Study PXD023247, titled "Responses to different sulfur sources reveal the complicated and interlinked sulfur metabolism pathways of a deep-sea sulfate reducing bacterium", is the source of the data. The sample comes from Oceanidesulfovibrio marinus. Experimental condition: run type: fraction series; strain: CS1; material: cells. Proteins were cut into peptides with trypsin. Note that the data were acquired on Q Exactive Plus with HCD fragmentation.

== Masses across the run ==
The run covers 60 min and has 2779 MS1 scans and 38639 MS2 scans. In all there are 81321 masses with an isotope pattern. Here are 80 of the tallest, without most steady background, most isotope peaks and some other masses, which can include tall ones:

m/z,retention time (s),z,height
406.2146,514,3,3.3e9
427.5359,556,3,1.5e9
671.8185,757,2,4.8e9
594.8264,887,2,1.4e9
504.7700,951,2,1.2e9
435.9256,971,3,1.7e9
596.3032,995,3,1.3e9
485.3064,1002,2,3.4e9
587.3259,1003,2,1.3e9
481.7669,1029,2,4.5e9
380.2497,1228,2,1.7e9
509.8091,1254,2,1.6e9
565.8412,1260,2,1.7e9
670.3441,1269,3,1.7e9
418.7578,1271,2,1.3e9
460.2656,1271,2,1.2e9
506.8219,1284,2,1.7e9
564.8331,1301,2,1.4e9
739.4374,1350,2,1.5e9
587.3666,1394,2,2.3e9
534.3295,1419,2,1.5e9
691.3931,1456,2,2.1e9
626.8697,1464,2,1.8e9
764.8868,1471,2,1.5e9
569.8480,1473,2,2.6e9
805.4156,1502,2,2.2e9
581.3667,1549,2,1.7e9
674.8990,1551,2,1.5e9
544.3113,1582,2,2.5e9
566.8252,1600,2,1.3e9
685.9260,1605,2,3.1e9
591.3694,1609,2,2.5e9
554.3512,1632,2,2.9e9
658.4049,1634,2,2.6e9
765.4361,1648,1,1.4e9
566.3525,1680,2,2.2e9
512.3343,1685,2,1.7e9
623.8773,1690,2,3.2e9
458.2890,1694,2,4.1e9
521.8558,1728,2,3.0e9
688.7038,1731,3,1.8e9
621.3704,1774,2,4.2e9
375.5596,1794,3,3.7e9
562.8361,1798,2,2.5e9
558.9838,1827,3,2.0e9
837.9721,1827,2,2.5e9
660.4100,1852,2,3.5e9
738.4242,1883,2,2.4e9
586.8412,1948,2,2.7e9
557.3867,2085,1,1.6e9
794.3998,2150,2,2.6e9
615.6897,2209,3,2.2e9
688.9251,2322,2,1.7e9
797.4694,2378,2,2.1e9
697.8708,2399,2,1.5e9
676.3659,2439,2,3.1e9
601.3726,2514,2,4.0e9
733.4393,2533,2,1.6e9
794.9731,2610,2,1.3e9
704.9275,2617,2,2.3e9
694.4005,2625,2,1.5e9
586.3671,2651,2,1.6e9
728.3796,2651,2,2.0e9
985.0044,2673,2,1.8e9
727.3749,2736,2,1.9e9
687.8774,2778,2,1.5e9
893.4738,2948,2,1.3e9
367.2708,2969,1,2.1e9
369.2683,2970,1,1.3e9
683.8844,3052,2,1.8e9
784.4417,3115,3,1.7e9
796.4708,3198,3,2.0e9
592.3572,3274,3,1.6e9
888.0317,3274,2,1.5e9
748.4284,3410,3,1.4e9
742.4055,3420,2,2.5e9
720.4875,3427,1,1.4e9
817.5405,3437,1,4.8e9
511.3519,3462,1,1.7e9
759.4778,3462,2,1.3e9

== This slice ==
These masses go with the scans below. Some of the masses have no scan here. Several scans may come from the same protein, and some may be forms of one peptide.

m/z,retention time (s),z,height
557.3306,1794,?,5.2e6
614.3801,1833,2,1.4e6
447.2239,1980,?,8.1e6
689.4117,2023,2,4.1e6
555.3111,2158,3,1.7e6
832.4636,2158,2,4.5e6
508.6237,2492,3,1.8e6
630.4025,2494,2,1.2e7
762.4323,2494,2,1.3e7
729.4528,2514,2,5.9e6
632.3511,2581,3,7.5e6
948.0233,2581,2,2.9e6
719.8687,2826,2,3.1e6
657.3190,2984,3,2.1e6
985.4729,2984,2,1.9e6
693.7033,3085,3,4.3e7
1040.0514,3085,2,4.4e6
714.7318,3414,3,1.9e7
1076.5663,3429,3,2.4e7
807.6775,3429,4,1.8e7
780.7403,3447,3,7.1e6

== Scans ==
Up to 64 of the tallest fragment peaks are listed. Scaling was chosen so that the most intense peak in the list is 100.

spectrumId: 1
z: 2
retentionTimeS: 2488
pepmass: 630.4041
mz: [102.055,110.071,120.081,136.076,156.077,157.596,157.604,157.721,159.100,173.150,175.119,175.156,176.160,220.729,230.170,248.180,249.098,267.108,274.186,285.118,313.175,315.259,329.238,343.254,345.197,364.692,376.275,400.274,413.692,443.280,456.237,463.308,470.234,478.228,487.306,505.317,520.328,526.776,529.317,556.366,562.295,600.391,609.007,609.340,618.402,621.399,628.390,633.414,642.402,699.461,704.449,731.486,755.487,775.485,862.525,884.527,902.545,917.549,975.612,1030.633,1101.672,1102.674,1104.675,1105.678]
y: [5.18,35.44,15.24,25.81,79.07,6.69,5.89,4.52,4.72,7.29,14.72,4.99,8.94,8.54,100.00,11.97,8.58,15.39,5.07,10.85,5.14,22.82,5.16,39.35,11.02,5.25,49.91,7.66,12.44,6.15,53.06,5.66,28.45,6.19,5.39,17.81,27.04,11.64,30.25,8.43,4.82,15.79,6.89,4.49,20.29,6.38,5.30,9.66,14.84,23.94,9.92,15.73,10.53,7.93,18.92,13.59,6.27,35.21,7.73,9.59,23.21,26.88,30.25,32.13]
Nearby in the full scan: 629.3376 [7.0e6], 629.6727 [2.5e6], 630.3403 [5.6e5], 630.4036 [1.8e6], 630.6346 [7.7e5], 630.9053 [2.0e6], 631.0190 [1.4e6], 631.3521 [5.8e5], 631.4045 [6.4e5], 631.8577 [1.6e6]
Best match: [TMT6plex]-IGEILEK[TMT6plex] (prob. 99%)
From: Bifunctional (P)ppGpp synthetase/guanosine-3',5'-bis(Diphosphate) 3'-pyrophosphohydrolase (DQK91_13340, A0A6P1ZEZ1)
Peak annotations:
* 102.055 = immonium E
* 230.170 = tag ion
* 315.259 = a1
* 343.254 = b1
* 376.275 = y1
* 400.274 = b2
* 487.306 = y2-H2O
* 505.317 = y2
* 529.317 = b3
* 600.391 = y3-H2O
* 618.402 = y3
* 621.399 = parent-H2O++
* 642.402 = b4
* 731.486 = y4
* 755.487 = b5
* 884.527 = b6
* 917.549 = y6

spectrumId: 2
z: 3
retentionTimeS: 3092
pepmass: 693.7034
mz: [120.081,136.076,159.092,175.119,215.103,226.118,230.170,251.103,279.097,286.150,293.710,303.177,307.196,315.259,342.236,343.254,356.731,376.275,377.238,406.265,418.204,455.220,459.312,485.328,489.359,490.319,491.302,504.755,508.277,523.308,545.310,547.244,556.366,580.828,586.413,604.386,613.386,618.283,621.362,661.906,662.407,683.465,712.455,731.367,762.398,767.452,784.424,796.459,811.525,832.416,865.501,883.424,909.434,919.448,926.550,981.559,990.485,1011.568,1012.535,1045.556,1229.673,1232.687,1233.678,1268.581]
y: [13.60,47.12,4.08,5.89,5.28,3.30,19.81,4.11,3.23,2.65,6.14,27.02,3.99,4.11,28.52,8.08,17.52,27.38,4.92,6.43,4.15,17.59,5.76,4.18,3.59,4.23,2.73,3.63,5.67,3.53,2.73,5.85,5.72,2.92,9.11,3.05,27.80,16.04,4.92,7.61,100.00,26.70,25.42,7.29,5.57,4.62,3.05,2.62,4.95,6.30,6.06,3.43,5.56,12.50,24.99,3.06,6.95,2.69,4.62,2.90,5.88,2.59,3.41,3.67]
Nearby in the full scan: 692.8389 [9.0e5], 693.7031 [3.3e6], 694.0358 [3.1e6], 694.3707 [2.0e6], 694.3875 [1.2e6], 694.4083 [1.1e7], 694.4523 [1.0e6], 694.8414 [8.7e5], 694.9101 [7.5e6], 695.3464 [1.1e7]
Best match: [TMT6plex]-AALAGVVDYASTLAEDQR (prob. 99%)
From: endopeptidase La (DQK91_03750, A0A6P1ZN64)
Peak annotations:
* 136.076 = immonium Y
* 175.119 = y1
* 230.170 = tag ion
* 286.150 = y2-NH3
* 303.177 = y2
* 418.204 = y3
* 485.328 = b3
* 547.244 = y4
* 556.366 = b4
* 613.386 = b5
* 618.283 = y5
* 712.455 = b6
* 731.367 = y6
* 811.525 = b7
* 832.416 = y7
* 919.448 = y8
* 926.550 = b8
* 990.485 = y9
* 1229.673 = b11-H2O
* 1268.581 = y11
Likely interfering peptide: [TMT6plex]-FMIYLDK[TMT6plex] (2+), giving y1 376.275, y2 491.302, b2 508.277, y3 604.386, b3 621.362, y4 767.452, b4 784.424, y6 1011.568, b6 1012.535

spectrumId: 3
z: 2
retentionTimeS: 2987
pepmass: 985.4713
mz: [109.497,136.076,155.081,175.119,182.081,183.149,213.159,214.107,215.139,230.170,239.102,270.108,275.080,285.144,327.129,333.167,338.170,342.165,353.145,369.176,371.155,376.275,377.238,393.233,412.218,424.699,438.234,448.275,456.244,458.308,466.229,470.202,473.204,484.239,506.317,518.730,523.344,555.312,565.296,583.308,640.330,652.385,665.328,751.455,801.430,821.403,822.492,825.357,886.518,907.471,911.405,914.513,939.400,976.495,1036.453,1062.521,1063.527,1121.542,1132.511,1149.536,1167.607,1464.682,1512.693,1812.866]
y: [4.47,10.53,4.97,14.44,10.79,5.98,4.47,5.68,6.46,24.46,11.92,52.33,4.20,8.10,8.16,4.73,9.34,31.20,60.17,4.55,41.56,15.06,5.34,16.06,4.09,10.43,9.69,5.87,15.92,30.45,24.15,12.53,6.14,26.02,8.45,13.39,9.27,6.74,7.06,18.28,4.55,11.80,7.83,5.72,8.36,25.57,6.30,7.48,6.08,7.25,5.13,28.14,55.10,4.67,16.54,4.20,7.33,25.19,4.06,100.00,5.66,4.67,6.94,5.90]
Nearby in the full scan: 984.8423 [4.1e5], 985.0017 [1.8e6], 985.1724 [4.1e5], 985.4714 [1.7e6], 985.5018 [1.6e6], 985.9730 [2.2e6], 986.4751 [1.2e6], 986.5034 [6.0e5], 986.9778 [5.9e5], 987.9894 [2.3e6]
Best match: [TMT6plex]-FAGC[Carbamidomethyl]C[Carbamidomethyl]NPLPGDTIVGY (prob. 99%)
From: Bifunctional (P)ppGpp synthetase/guanosine-3',5'-bis(Diphosphate) 3'-pyrophosphohydrolase (DQK91_13340, A0A6P1ZEZ1)
Peak annotations:
* 136.076 = immonium Y
* 182.081 = y1
* 230.170 = tag ion
* 239.102 = y2
* 270.108 = int PGD
* 338.170 = y3
* 371.155 = int PGDT
* 377.238 = b1
* 448.275 = b2
* 484.239 = int PGDTI
* 583.308 = int PGDTIV
* 665.328 = b4
* 821.403 = y8
* 825.357 = b5
* 911.405 = a6
* 939.400 = b6
* 1036.453 = b7
* 1121.542 = a8
* 1132.511 = b8-NH3
* 1149.536 = b8

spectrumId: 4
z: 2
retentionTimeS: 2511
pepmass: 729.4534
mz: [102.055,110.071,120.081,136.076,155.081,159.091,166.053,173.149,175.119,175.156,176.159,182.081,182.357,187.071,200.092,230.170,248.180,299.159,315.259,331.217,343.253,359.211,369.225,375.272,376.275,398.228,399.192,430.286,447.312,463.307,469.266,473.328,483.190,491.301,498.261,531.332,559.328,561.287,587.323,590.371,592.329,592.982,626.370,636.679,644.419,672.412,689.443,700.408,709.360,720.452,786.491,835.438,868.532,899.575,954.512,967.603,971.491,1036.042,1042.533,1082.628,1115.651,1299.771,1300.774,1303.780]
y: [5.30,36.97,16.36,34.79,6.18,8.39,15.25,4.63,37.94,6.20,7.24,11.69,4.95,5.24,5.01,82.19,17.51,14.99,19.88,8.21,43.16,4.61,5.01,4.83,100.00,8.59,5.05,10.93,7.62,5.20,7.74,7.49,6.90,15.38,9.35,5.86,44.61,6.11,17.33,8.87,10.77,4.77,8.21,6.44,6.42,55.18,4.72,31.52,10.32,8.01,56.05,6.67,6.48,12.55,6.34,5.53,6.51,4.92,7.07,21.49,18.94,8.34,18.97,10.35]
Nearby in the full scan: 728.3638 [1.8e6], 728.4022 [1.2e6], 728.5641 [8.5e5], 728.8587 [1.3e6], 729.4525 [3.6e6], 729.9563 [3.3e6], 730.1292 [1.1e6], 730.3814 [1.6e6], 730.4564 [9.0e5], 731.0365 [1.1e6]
Best match: [TMT6plex]-ISQ[Deamidated]LPVVDK[TMT6plex] (prob. 99%)
From: CBS domain-containing protein (DQK91_10005, A0A6P1ZHV5)
Peak annotations:
* 230.170 = tag ion
* 315.259 = a1
* 343.253 = b1
* 376.275 = y1
* 430.286 = b2
* 491.301 = y2
* 531.332 = a3
* 559.328 = b3
* 590.371 = y3
* 644.419 = a4
* 672.412 = b4
* 689.443 = y4
* 720.452 = parent-H2O++
* 786.491 = y5
* 868.532 = b6
* 899.575 = y6
* 967.603 = b7
* 1082.628 = b8
* 1115.651 = y8

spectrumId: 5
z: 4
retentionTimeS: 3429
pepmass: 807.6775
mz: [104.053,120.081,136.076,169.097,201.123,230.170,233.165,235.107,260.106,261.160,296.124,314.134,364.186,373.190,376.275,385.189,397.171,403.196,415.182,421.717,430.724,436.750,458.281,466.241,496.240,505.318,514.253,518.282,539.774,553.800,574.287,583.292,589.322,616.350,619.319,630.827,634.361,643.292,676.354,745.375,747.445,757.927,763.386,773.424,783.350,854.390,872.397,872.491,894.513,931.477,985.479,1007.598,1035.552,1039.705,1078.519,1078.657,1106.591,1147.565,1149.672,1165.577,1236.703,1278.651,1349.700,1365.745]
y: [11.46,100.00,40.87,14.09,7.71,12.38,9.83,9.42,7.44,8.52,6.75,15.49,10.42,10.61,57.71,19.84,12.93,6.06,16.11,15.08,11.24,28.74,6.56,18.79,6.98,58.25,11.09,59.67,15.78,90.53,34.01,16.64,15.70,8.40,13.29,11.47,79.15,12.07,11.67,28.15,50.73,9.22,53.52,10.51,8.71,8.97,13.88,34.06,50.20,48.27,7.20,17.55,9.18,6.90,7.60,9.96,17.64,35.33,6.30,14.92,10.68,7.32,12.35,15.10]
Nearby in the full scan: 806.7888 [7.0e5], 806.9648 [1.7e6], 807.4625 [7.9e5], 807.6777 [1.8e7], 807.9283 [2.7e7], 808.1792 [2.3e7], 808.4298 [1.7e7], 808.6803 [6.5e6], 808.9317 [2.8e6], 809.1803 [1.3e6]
Best match: [TMT6plex]-DIMSSPAFSIAPTDTVESAALFLEEK[TMT6plex] (prob. 99%)
From: CBS domain-containing protein (DQK91_10005, A0A6P1ZHV5)
Peak annotations:
* 104.053 = immonium M
* 120.081 = immonium F
* 169.097 = int PA
* 201.123 = int SI
* 230.170 = tag ion
* 233.165 = int LF-CO
* 235.107 = int FS
* 261.160 = int LF
* 296.124 = int PTD-H2O
* 314.134 = int PTD
* 376.275 = y1
* 403.196 = int SPAF
* 415.182 = int PTDT
* 458.281 = b2
* 505.318 = y2
* 514.253 = int PTDTV
* 589.322 = b3
* 616.350 = y3-H2O
* 634.361 = y3
* 643.292 = int PTDTVE
* 676.354 = b4
* 745.375 = b5-H2O
* 747.445 = y4
* 763.386 = b5
* 894.513 = y5
* 931.477 = b7
* 1007.598 = y6
* 1147.565 = b9-H2O
* 1149.672 = y8
* 1165.577 = b9
* 1236.703 = y9
* 1278.651 = b10
* 1349.700 = b11
* 1365.745 = y10

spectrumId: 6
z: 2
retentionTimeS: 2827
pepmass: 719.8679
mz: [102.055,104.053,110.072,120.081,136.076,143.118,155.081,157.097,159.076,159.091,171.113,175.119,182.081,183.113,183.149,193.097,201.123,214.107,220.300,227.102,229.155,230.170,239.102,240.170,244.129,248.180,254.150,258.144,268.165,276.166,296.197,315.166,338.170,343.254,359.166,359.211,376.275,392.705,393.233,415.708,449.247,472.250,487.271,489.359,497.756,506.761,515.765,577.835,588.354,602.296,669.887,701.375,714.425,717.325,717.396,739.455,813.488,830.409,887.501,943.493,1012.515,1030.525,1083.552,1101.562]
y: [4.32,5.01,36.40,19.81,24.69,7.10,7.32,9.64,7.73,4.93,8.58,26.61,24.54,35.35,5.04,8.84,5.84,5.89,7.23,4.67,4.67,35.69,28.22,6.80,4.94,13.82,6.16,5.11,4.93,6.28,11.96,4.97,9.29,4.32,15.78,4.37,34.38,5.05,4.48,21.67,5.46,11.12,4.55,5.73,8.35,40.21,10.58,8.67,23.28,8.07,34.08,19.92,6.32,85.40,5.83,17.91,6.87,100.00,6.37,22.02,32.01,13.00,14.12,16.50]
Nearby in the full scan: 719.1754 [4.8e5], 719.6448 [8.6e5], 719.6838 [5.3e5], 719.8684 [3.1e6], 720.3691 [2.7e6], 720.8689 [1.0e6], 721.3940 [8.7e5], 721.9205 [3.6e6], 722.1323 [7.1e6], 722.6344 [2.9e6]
Best match: [TMT6plex]-EQDDLLSAVGY (prob. 99%)
From: Bifunctional (P)ppGpp synthetase/guanosine-3',5'-bis(Diphosphate) 3'-pyrophosphohydrolase (DQK91_13340, A0A6P1ZEZ1)
Peak annotations:
* 102.055 = immonium E
* 136.076 = immonium Y
* 182.081 = y1
* 230.170 = tag ion
* 239.102 = y2
* 258.144 = int SAV
* 315.166 = int SAVG
* 338.170 = y3
* 359.211 = b1
* 487.271 = b2
* 602.296 = b3
* 717.325 = b4
* 830.409 = b5
* 943.493 = b6
* 1012.515 = b7-H2O
* 1030.525 = b7
* 1083.552 = b8-H2O
* 1101.562 = b8

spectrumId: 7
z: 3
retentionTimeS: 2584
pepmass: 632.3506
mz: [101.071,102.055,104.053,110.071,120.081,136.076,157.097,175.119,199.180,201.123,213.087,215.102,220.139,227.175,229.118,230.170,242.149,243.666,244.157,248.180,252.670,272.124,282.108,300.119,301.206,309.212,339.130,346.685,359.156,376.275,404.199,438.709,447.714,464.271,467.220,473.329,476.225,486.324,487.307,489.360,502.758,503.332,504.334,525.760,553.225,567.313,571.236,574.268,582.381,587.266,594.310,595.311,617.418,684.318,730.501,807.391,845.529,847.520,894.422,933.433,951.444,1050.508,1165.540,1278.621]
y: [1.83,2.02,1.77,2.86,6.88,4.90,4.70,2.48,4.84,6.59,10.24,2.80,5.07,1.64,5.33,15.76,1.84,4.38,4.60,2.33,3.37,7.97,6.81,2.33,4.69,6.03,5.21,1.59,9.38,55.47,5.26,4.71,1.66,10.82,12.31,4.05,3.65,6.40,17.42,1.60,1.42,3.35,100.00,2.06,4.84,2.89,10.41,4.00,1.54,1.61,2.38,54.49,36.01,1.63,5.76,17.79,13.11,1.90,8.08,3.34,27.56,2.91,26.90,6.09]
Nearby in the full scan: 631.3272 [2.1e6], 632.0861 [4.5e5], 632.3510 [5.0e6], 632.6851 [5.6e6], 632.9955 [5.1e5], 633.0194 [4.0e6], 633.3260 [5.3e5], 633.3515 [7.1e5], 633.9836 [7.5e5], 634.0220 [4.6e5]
Best match: [TMT6plex]-AYMPDSGVDLIQK[TMT6plex] (prob. 99%)
From: Bifunctional (P)ppGpp synthetase/guanosine-3',5'-bis(Diphosphate) 3'-pyrophosphohydrolase (DQK91_13340, A0A6P1ZEZ1)
Peak annotations:
* 101.071 = immonium Q
* 104.053 = immonium M
* 136.076 = immonium Y
* 157.097 = int GV
* 199.180 = int LI-CO
* 201.123 = int DL-CO
* 213.087 = int PD
* 215.102 = int VD
* 227.175 = int LI
* 229.118 = int DL
* 230.170 = tag ion
* 242.149 = int IQ
* 244.157 = y2-NH3++
* 252.670 = y2++
* 272.124 = int GVD
* 282.108 = int PDS-H2O
* 300.119 = int PDS
* 301.206 = b1
* 309.212 = y3++
* 359.156 = int DSGV
* 376.275 = y1
* 464.271 = b2
* 486.324 = y2-H2O
* 487.307 = y2-NH3
* 504.334 = y2
* 567.313 = a3
* 571.236 = int PDSGVD
* 595.311 = b3
* 617.418 = y3
* 730.501 = y4
* 807.391 = b5
* 845.529 = y5
* 894.422 = b6
* 933.433 = b7-H2O
* 951.444 = b7
* 1050.508 = b8
* 1165.540 = b9
* 1278.621 = b10

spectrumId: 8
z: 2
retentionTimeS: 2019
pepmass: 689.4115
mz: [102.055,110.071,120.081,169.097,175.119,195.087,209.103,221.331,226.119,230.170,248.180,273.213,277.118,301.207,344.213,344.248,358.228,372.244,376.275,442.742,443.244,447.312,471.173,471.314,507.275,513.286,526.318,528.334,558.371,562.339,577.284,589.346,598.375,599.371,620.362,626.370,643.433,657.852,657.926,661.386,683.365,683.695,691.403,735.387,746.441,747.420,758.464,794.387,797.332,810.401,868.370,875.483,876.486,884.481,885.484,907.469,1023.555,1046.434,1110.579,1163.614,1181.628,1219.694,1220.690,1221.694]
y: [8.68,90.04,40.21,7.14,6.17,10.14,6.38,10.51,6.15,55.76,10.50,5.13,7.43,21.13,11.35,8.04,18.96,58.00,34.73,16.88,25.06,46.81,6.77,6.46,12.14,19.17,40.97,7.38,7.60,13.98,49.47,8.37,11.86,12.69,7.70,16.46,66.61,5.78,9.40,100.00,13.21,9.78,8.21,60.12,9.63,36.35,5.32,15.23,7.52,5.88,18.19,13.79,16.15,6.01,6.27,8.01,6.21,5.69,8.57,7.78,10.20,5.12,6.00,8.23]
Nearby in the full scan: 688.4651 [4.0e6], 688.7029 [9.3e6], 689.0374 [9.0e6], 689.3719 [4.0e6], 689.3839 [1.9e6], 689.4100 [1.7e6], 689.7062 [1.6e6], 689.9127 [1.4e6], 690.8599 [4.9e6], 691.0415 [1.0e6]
Best match: [TMT6plex]-NYLDPVAK[TMT6plex] (prob. 98%)
From: endopeptidase La (DQK91_03750, A0A6P1ZN64)
Peak annotations:
* 230.170 = tag ion
* 344.213 = b1
* 376.275 = y1
* 447.312 = y2
* 507.275 = b2
* 620.362 = b3
* 643.433 = y4
* 735.387 = b4
* 758.464 = y5

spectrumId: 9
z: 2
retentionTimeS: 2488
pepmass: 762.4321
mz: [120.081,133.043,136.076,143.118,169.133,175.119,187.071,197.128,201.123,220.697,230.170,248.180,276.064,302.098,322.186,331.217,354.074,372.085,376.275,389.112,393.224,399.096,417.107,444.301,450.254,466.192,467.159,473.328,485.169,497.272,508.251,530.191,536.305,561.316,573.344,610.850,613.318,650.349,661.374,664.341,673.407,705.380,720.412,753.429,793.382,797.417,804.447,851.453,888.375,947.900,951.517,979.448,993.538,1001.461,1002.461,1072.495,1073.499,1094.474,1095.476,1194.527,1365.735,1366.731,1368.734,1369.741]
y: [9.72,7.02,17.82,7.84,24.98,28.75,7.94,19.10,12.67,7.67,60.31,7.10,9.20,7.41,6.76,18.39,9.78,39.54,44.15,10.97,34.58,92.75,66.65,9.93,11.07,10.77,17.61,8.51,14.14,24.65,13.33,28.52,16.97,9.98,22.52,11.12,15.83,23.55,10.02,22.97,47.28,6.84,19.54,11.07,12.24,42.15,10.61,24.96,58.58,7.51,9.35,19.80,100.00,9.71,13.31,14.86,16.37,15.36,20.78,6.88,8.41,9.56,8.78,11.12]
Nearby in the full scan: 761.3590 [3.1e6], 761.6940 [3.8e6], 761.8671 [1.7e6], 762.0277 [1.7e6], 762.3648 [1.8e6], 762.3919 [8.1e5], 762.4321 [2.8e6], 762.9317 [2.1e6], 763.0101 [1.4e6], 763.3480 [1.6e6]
Best match: [TMT6plex]-TLEFMPAEK[TMT6plex] (prob. 99%)
From: Bifunctional (P)ppGpp synthetase/guanosine-3',5'-bis(Diphosphate) 3'-pyrophosphohydrolase (DQK91_13340, A0A6P1ZEZ1)
Peak annotations:
* 120.081 = immonium F
* 230.170 = tag ion
* 331.217 = b1
* 376.275 = y1
* 444.301 = b2
* 573.344 = b3
* 673.407 = y4
* 720.412 = b4
* 753.429 = parent-H2O++
* 804.447 = y5
* 851.453 = b5
* 951.517 = y6

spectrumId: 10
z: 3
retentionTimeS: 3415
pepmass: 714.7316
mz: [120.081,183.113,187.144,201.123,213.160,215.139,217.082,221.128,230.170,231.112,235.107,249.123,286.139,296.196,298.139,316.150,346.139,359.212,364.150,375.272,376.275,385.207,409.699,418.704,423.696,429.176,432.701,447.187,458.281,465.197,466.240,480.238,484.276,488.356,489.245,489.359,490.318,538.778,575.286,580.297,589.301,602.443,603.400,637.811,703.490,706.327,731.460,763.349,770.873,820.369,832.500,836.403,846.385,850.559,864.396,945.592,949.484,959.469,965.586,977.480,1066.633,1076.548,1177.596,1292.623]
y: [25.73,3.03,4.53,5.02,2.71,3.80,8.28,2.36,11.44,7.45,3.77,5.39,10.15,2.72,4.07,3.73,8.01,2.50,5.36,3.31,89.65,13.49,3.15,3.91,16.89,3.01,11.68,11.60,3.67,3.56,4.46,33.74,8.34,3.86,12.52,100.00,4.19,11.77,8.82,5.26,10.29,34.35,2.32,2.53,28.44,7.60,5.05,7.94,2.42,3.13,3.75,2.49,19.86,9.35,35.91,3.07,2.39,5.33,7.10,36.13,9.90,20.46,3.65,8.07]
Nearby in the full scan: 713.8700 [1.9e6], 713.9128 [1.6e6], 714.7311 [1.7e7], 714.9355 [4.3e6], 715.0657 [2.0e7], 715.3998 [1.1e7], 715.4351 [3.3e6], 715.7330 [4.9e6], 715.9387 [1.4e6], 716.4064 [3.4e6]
Best match: [TMT6plex]-ESEMGTLVTDFTLIK[TMT6plex] (prob. 99%)
From: endopeptidase La (DQK91_03750, A0A6P1ZN64)
Peak annotations:
* 120.081 = immonium F
* 183.113 = int VT-H2O
* 187.144 = int TL-CO
* 201.123 = int VT
* 213.160 = int LV
* 215.139 = int TL
* 217.082 = int SE
* 221.128 = int FT-CO
* 230.170 = tag ion
* 231.112 = int FT-H2O
* 249.123 = int FT
* 298.139 = int VTD-H2O
* 316.150 = int VTD
* 346.139 = int TDF-H2O
* 359.212 = b1
* 364.150 = int TDF
* 376.275 = y1
* 465.197 = int TDFT
* 489.359 = y2
* 575.286 = b3
* 602.443 = y3
* 703.490 = y4
* 706.327 = b4
* 763.349 = b5
* 836.403 = a6
* 846.385 = b6-H2O
* 850.559 = y5
* 864.396 = b6
* 949.484 = a7
* 959.469 = b7-H2O
* 965.586 = y6
* 977.480 = b7
* 1066.633 = y7
* 1076.548 = b8
* 1177.596 = b9
* 1292.623 = b10

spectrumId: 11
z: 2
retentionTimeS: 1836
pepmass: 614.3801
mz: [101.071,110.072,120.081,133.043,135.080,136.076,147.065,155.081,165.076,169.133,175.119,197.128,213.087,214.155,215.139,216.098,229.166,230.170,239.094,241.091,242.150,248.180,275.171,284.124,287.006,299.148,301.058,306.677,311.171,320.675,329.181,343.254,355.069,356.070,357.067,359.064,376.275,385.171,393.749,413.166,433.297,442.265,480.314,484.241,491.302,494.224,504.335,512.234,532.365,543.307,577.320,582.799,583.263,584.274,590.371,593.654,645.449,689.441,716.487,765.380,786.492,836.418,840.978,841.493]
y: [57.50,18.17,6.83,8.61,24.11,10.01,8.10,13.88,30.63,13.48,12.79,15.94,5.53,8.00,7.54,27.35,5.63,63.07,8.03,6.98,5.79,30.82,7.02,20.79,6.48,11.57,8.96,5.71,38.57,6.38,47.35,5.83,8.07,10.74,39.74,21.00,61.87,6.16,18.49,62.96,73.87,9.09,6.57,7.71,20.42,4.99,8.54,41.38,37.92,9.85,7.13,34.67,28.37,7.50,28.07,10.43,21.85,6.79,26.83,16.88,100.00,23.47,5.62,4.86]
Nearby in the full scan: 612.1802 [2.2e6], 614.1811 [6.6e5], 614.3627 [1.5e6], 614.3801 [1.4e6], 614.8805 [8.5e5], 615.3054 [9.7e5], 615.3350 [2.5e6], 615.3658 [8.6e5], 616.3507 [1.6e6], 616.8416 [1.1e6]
Relative to scan 4, the neutral mass is about 230.15 Da lighter. Recurring here: scan 4's y1, y2, y3, y4 and y5. Shifted by that mass: that scan's b3 to 329.181, b4 to 442.265.
Best match: ISQLPVVDK[TMT6plex] (prob. 99%)
From: CBS domain-containing protein (DQK91_10005, A0A6P1ZHV5)
Peak annotations:
* 101.071 = immonium Q
* 230.170 = tag ion
* 311.171 = b3-H2O
* 329.181 = b3
* 376.275 = y1
* 393.749 = y5++
* 442.265 = b4
* 491.302 = y2
* 590.371 = y3
* 689.441 = y4
* 786.492 = y5

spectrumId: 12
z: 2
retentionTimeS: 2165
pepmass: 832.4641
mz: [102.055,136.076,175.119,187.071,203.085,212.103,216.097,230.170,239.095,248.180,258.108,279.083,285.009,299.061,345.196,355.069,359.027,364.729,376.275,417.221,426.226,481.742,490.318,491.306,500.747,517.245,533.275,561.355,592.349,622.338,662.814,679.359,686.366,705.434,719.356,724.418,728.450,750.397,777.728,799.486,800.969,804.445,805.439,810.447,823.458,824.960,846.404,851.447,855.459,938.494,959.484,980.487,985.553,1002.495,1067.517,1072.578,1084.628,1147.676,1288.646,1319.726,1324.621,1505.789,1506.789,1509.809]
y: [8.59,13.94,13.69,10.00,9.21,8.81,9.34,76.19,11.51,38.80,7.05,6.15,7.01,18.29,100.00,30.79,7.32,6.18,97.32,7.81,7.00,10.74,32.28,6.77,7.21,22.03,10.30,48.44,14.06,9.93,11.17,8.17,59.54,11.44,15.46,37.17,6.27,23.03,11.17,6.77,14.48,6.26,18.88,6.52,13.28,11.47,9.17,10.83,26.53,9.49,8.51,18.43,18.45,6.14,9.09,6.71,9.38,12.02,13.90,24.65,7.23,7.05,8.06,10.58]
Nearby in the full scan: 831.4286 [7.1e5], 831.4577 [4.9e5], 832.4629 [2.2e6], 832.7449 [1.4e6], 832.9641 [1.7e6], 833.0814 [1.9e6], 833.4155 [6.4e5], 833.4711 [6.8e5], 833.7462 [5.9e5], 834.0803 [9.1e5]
Best match: [TMT6plex]-N[Deamidated]GDTVEIITDK[TMT6plex] (prob. 99%)
From: Bifunctional (P)ppGpp synthetase/guanosine-3',5'-bis(Diphosphate) 3'-pyrophosphohydrolase (DQK91_13340, A0A6P1ZEZ1)
Peak annotations:
* 102.055 = immonium E
* 230.170 = tag ion
* 345.196 = b1
* 376.275 = y1
* 491.306 = y2
* 517.245 = b3
* 592.349 = y3
* 705.434 = y4
* 823.458 = parent-H2O++
* 846.404 = b6
* 959.484 = b7
* 1072.578 = b8
* 1147.676 = y8
* 1288.646 = b10
* 1319.726 = y10

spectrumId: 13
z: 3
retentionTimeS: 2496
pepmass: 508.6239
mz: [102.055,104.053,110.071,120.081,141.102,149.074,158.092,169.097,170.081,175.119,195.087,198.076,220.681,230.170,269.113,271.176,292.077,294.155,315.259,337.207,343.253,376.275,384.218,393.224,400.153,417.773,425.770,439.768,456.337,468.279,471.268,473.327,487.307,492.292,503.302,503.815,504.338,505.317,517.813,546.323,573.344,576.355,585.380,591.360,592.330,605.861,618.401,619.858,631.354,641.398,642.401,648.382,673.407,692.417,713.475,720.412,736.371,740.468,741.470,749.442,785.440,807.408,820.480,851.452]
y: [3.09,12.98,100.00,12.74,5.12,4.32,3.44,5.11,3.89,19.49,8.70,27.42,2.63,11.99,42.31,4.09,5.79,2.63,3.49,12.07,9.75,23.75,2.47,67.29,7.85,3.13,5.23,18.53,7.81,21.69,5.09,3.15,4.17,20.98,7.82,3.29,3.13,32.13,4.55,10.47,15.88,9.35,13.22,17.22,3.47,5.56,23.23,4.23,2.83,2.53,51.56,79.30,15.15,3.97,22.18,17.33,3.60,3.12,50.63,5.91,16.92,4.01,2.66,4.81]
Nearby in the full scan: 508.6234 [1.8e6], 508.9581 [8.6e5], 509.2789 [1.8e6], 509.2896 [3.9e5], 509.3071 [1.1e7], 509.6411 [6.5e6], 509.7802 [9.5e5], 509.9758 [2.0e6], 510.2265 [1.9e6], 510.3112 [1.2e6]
Same neutral mass as scan 9, at another charge and at about the same time. The peaks in common include scan 9's b3, b4, b5, y1 and y4.
Best match: [TMT6plex]-TLEFMPAEK[TMT6plex] (prob. 98%)
From: Bifunctional (P)ppGpp synthetase/guanosine-3',5'-bis(Diphosphate) 3'-pyrophosphohydrolase (DQK91_13340, A0A6P1ZEZ1)
Peak annotations:
* 102.055 = immonium E
* 104.053 = immonium M
* 120.081 = immonium F
* 230.170 = tag ion
* 337.207 = y4++
* 376.275 = y1
* 487.307 = y2-H2O
* 505.317 = y2
* 573.344 = b3
* 576.355 = y3
* 673.407 = y4
* 692.417 = a4
* 720.412 = b4
* 851.452 = b5
Likely interfering peptide: [TMT6plex]-ILEGVHGVGFIR (3+), giving y1 175.119, b2 456.337, y4 492.292, b3 585.380, y5 591.360, b4 642.401, y6 648.382, b5 741.470, y7 785.440

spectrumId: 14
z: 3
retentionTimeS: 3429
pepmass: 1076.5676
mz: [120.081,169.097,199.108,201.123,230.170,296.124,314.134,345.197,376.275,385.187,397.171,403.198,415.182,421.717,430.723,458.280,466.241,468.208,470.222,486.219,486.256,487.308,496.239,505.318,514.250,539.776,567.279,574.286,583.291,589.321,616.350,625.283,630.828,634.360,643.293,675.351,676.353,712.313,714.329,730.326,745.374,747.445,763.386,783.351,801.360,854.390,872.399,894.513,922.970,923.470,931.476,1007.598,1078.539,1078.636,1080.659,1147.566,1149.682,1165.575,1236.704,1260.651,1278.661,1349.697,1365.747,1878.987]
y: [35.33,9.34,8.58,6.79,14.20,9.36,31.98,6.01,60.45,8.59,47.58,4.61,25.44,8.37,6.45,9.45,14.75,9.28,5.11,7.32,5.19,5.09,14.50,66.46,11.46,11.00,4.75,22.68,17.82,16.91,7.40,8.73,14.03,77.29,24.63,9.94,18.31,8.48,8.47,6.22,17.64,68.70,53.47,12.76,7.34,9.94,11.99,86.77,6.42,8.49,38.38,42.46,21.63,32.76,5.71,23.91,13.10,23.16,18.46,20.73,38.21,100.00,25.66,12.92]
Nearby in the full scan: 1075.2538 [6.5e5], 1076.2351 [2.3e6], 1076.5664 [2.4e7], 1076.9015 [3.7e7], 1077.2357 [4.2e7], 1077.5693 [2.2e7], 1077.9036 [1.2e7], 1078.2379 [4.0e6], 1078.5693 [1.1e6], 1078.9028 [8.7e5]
Same neutral mass as scan 5, in a different charge state and at about the same time. The peaks in common include scan 5's y1, y2, y3, y4, y5, y6, y9 and y10.
Best match: [TMT6plex]-DIMSSPAFSIAPTDTVESAALFLEEK[TMT6plex] (prob. 99%)
From: CBS domain-containing protein (DQK91_10005, A0A6P1ZHV5)
Peak annotations:
* 120.081 = immonium F
* 169.097 = int PA
* 199.108 = int PT
* 201.123 = int SI
* 230.170 = tag ion
* 296.124 = int PTD-H2O
* 314.134 = int PTD
* 345.197 = b1
* 376.275 = y1
* 403.198 = int SPAF
* 415.182 = int PTDT
* 458.280 = b2
* 487.308 = y2-H2O
* 505.318 = y2
* 514.250 = int PTDTV
* 589.321 = b3
* 616.350 = y3-H2O
* 634.360 = y3
* 643.293 = int PTDTVE
* 676.353 = b4
* 745.374 = b5-H2O
* 747.445 = y4
* 763.386 = b5
* 894.513 = y5
* 931.476 = b7
* 1007.598 = y6
* 1078.539 = b8
* 1078.636 = y7
* 1147.566 = b9-H2O
* 1165.575 = b9
* 1236.704 = y9
* 1260.651 = b10-H2O
* 1278.661 = b10
* 1349.697 = b11
* 1365.747 = y10
* 1878.987 = y15

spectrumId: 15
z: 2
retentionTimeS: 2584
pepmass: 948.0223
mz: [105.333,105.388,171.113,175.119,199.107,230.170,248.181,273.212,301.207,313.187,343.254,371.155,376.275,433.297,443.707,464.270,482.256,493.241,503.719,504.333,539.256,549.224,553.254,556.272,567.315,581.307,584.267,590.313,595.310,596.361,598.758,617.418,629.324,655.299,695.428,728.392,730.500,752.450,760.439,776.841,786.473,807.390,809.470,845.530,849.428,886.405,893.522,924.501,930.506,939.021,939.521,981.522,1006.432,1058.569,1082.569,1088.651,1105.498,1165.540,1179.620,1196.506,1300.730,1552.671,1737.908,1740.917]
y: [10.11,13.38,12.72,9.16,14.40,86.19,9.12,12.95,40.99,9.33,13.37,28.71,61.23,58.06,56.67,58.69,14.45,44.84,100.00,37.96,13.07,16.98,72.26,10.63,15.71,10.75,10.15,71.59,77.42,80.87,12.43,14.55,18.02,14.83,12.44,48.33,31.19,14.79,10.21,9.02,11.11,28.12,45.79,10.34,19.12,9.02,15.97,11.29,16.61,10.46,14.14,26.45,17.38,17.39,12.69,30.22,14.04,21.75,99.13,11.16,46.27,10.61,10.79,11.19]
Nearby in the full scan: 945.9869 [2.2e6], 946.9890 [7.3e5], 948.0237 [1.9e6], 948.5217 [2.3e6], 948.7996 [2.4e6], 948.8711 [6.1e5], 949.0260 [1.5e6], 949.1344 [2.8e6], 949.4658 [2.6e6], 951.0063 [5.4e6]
The same neutral mass as scan 7, at another charge and at about the same time. Recurring here: that scan's b3, b5, b9, y1, y2, y3, y4 and y5.
Best match: [TMT6plex]-AYMPDSGVDLIQK[TMT6plex] (prob. 99%)
From: Bifunctional (P)ppGpp synthetase/guanosine-3',5'-bis(Diphosphate) 3'-pyrophosphohydrolase (DQK91_13340, A0A6P1ZEZ1)
Peak annotations:
* 230.170 = tag ion
* 273.212 = a1
* 301.207 = b1
* 376.275 = y1
* 464.270 = b2
* 504.333 = y2
* 567.315 = a3
* 595.310 = b3
* 617.418 = y3
* 730.500 = y4
* 807.390 = b5
* 845.530 = y5
* 939.021 = parent-H2O++
* 939.521 = parent-H2O++ isotope
* 1088.651 = y8
* 1165.540 = b9
* 1300.730 = y10

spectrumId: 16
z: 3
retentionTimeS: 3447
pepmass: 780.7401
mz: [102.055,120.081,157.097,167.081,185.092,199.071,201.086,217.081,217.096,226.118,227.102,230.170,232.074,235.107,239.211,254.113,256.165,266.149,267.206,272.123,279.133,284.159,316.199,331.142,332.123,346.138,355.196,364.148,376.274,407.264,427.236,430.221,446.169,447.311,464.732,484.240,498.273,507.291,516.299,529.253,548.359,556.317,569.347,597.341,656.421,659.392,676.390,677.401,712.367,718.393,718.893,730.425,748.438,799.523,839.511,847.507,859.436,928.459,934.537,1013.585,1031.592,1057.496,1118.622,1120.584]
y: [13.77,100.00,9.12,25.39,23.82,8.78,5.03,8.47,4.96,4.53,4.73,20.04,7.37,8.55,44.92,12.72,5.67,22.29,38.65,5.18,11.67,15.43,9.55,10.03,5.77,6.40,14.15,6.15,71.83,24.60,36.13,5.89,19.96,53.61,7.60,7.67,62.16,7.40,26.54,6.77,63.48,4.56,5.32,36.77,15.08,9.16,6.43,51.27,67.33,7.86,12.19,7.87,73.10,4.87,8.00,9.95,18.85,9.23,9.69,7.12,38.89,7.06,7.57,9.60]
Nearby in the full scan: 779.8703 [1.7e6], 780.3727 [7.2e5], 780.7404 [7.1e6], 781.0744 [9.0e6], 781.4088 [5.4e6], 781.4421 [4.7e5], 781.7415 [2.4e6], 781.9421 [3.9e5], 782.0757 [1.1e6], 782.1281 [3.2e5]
Best match: not identified

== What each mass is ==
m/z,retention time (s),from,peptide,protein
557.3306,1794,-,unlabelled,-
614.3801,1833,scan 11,ISQLPVVDK[TMT6plex],CBS domain-containing protein (A0A6P1ZHV5)
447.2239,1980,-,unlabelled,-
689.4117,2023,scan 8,[TMT6plex]-NYLDPVAK[TMT6plex],endopeptidase La (A0A6P1ZN64)
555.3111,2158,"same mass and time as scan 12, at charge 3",[TMT6plex]-N[Deamidated]GDTVEIITDK[TMT6plex],"Bifunctional (P)ppGpp synthetase/guanosine-3',5'-bis(Diphosphate) 3'-pyrophosphohydrolase (A0A6P1ZEZ1)"
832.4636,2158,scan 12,[TMT6plex]-N[Deamidated]GDTVEIITDK[TMT6plex],"Bifunctional (P)ppGpp synthetase/guanosine-3',5'-bis(Diphosphate) 3'-pyrophosphohydrolase (A0A6P1ZEZ1)"
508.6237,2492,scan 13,[TMT6plex]-TLEFMPAEK[TMT6plex],"Bifunctional (P)ppGpp synthetase/guanosine-3',5'-bis(Diphosphate) 3'-pyrophosphohydrolase (A0A6P1ZEZ1)"
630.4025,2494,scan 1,[TMT6plex]-IGEILEK[TMT6plex],"Bifunctional (P)ppGpp synthetase/guanosine-3',5'-bis(Diphosphate) 3'-pyrophosphohydrolase (A0A6P1ZEZ1)"
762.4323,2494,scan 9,[TMT6plex]-TLEFMPAEK[TMT6plex],"Bifunctional (P)ppGpp synthetase/guanosine-3',5'-bis(Diphosphate) 3'-pyrophosphohydrolase (A0A6P1ZEZ1)"
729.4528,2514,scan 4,[TMT6plex]-ISQ[Deamidated]LPVVDK[TMT6plex],CBS domain-containing protein (A0A6P1ZHV5)
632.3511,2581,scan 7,[TMT6plex]-AYMPDSGVDLIQK[TMT6plex],"Bifunctional (P)ppGpp synthetase/guanosine-3',5'-bis(Diphosphate) 3'-pyrophosphohydrolase (A0A6P1ZEZ1)"
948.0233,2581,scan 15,[TMT6plex]-AYMPDSGVDLIQK[TMT6plex],"Bifunctional (P)ppGpp synthetase/guanosine-3',5'-bis(Diphosphate) 3'-pyrophosphohydrolase (A0A6P1ZEZ1)"
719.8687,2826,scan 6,[TMT6plex]-EQDDLLSAVGY,"Bifunctional (P)ppGpp synthetase/guanosine-3',5'-bis(Diphosphate) 3'-pyrophosphohydrolase (A0A6P1ZEZ1)"
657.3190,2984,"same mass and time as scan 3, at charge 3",[TMT6plex]-FAGC[Carbamidomethyl]C[Carbamidomethyl]NPLPGDTIVGY,"Bifunctional (P)ppGpp synthetase/guanosine-3',5'-bis(Diphosphate) 3'-pyrophosphohydrolase (A0A6P1ZEZ1)"
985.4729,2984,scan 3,[TMT6plex]-FAGC[Carbamidomethyl]C[Carbamidomethyl]NPLPGDTIVGY,"Bifunctional (P)ppGpp synthetase/guanosine-3',5'-bis(Diphosphate) 3'-pyrophosphohydrolase (A0A6P1ZEZ1)"
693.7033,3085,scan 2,[TMT6plex]-AALAGVVDYASTLAEDQR,endopeptidase La (A0A6P1ZN64)
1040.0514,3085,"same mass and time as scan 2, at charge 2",[TMT6plex]-AALAGVVDYASTLAEDQR,endopeptidase La (A0A6P1ZN64)
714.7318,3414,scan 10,[TMT6plex]-ESEMGTLVTDFTLIK[TMT6plex],endopeptidase La (A0A6P1ZN64)
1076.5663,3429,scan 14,[TMT6plex]-DIMSSPAFSIAPTDTVESAALFLEEK[TMT6plex],CBS domain-containing protein (A0A6P1ZHV5)
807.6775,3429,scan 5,[TMT6plex]-DIMSSPAFSIAPTDTVESAALFLEEK[TMT6plex],CBS domain-containing protein (A0A6P1ZHV5)
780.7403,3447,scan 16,unlabelled,-

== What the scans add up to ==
- Scans 1, 3, 6, 7, 9, 12, 13 and 15: 6 peptides of Bifunctional (P)ppGpp synthetase/guanosine-3',5'-bis(Diphosphate) 3'-pyrophosphohydrolase (DQK91_13340, A0A6P1ZEZ1). These scans cover residues 4-10, 13-25, 146-154, 438-448, 520-530 and 596-611 of its 737 residues.
- Scans 2, 8 and 10: 3 peptides of endopeptidase La (DQK91_03750, A0A6P1ZN64). These scans cover residues 76-83, 351-365 and 493-510 of its 814 residues.
- Scans 4, 5, 11 and 14: 2 peptides of CBS domain-containing protein (DQK91_10005, A0A6P1ZHV5). These scans cover residues 32-40 and 80-105 of its 224 residues.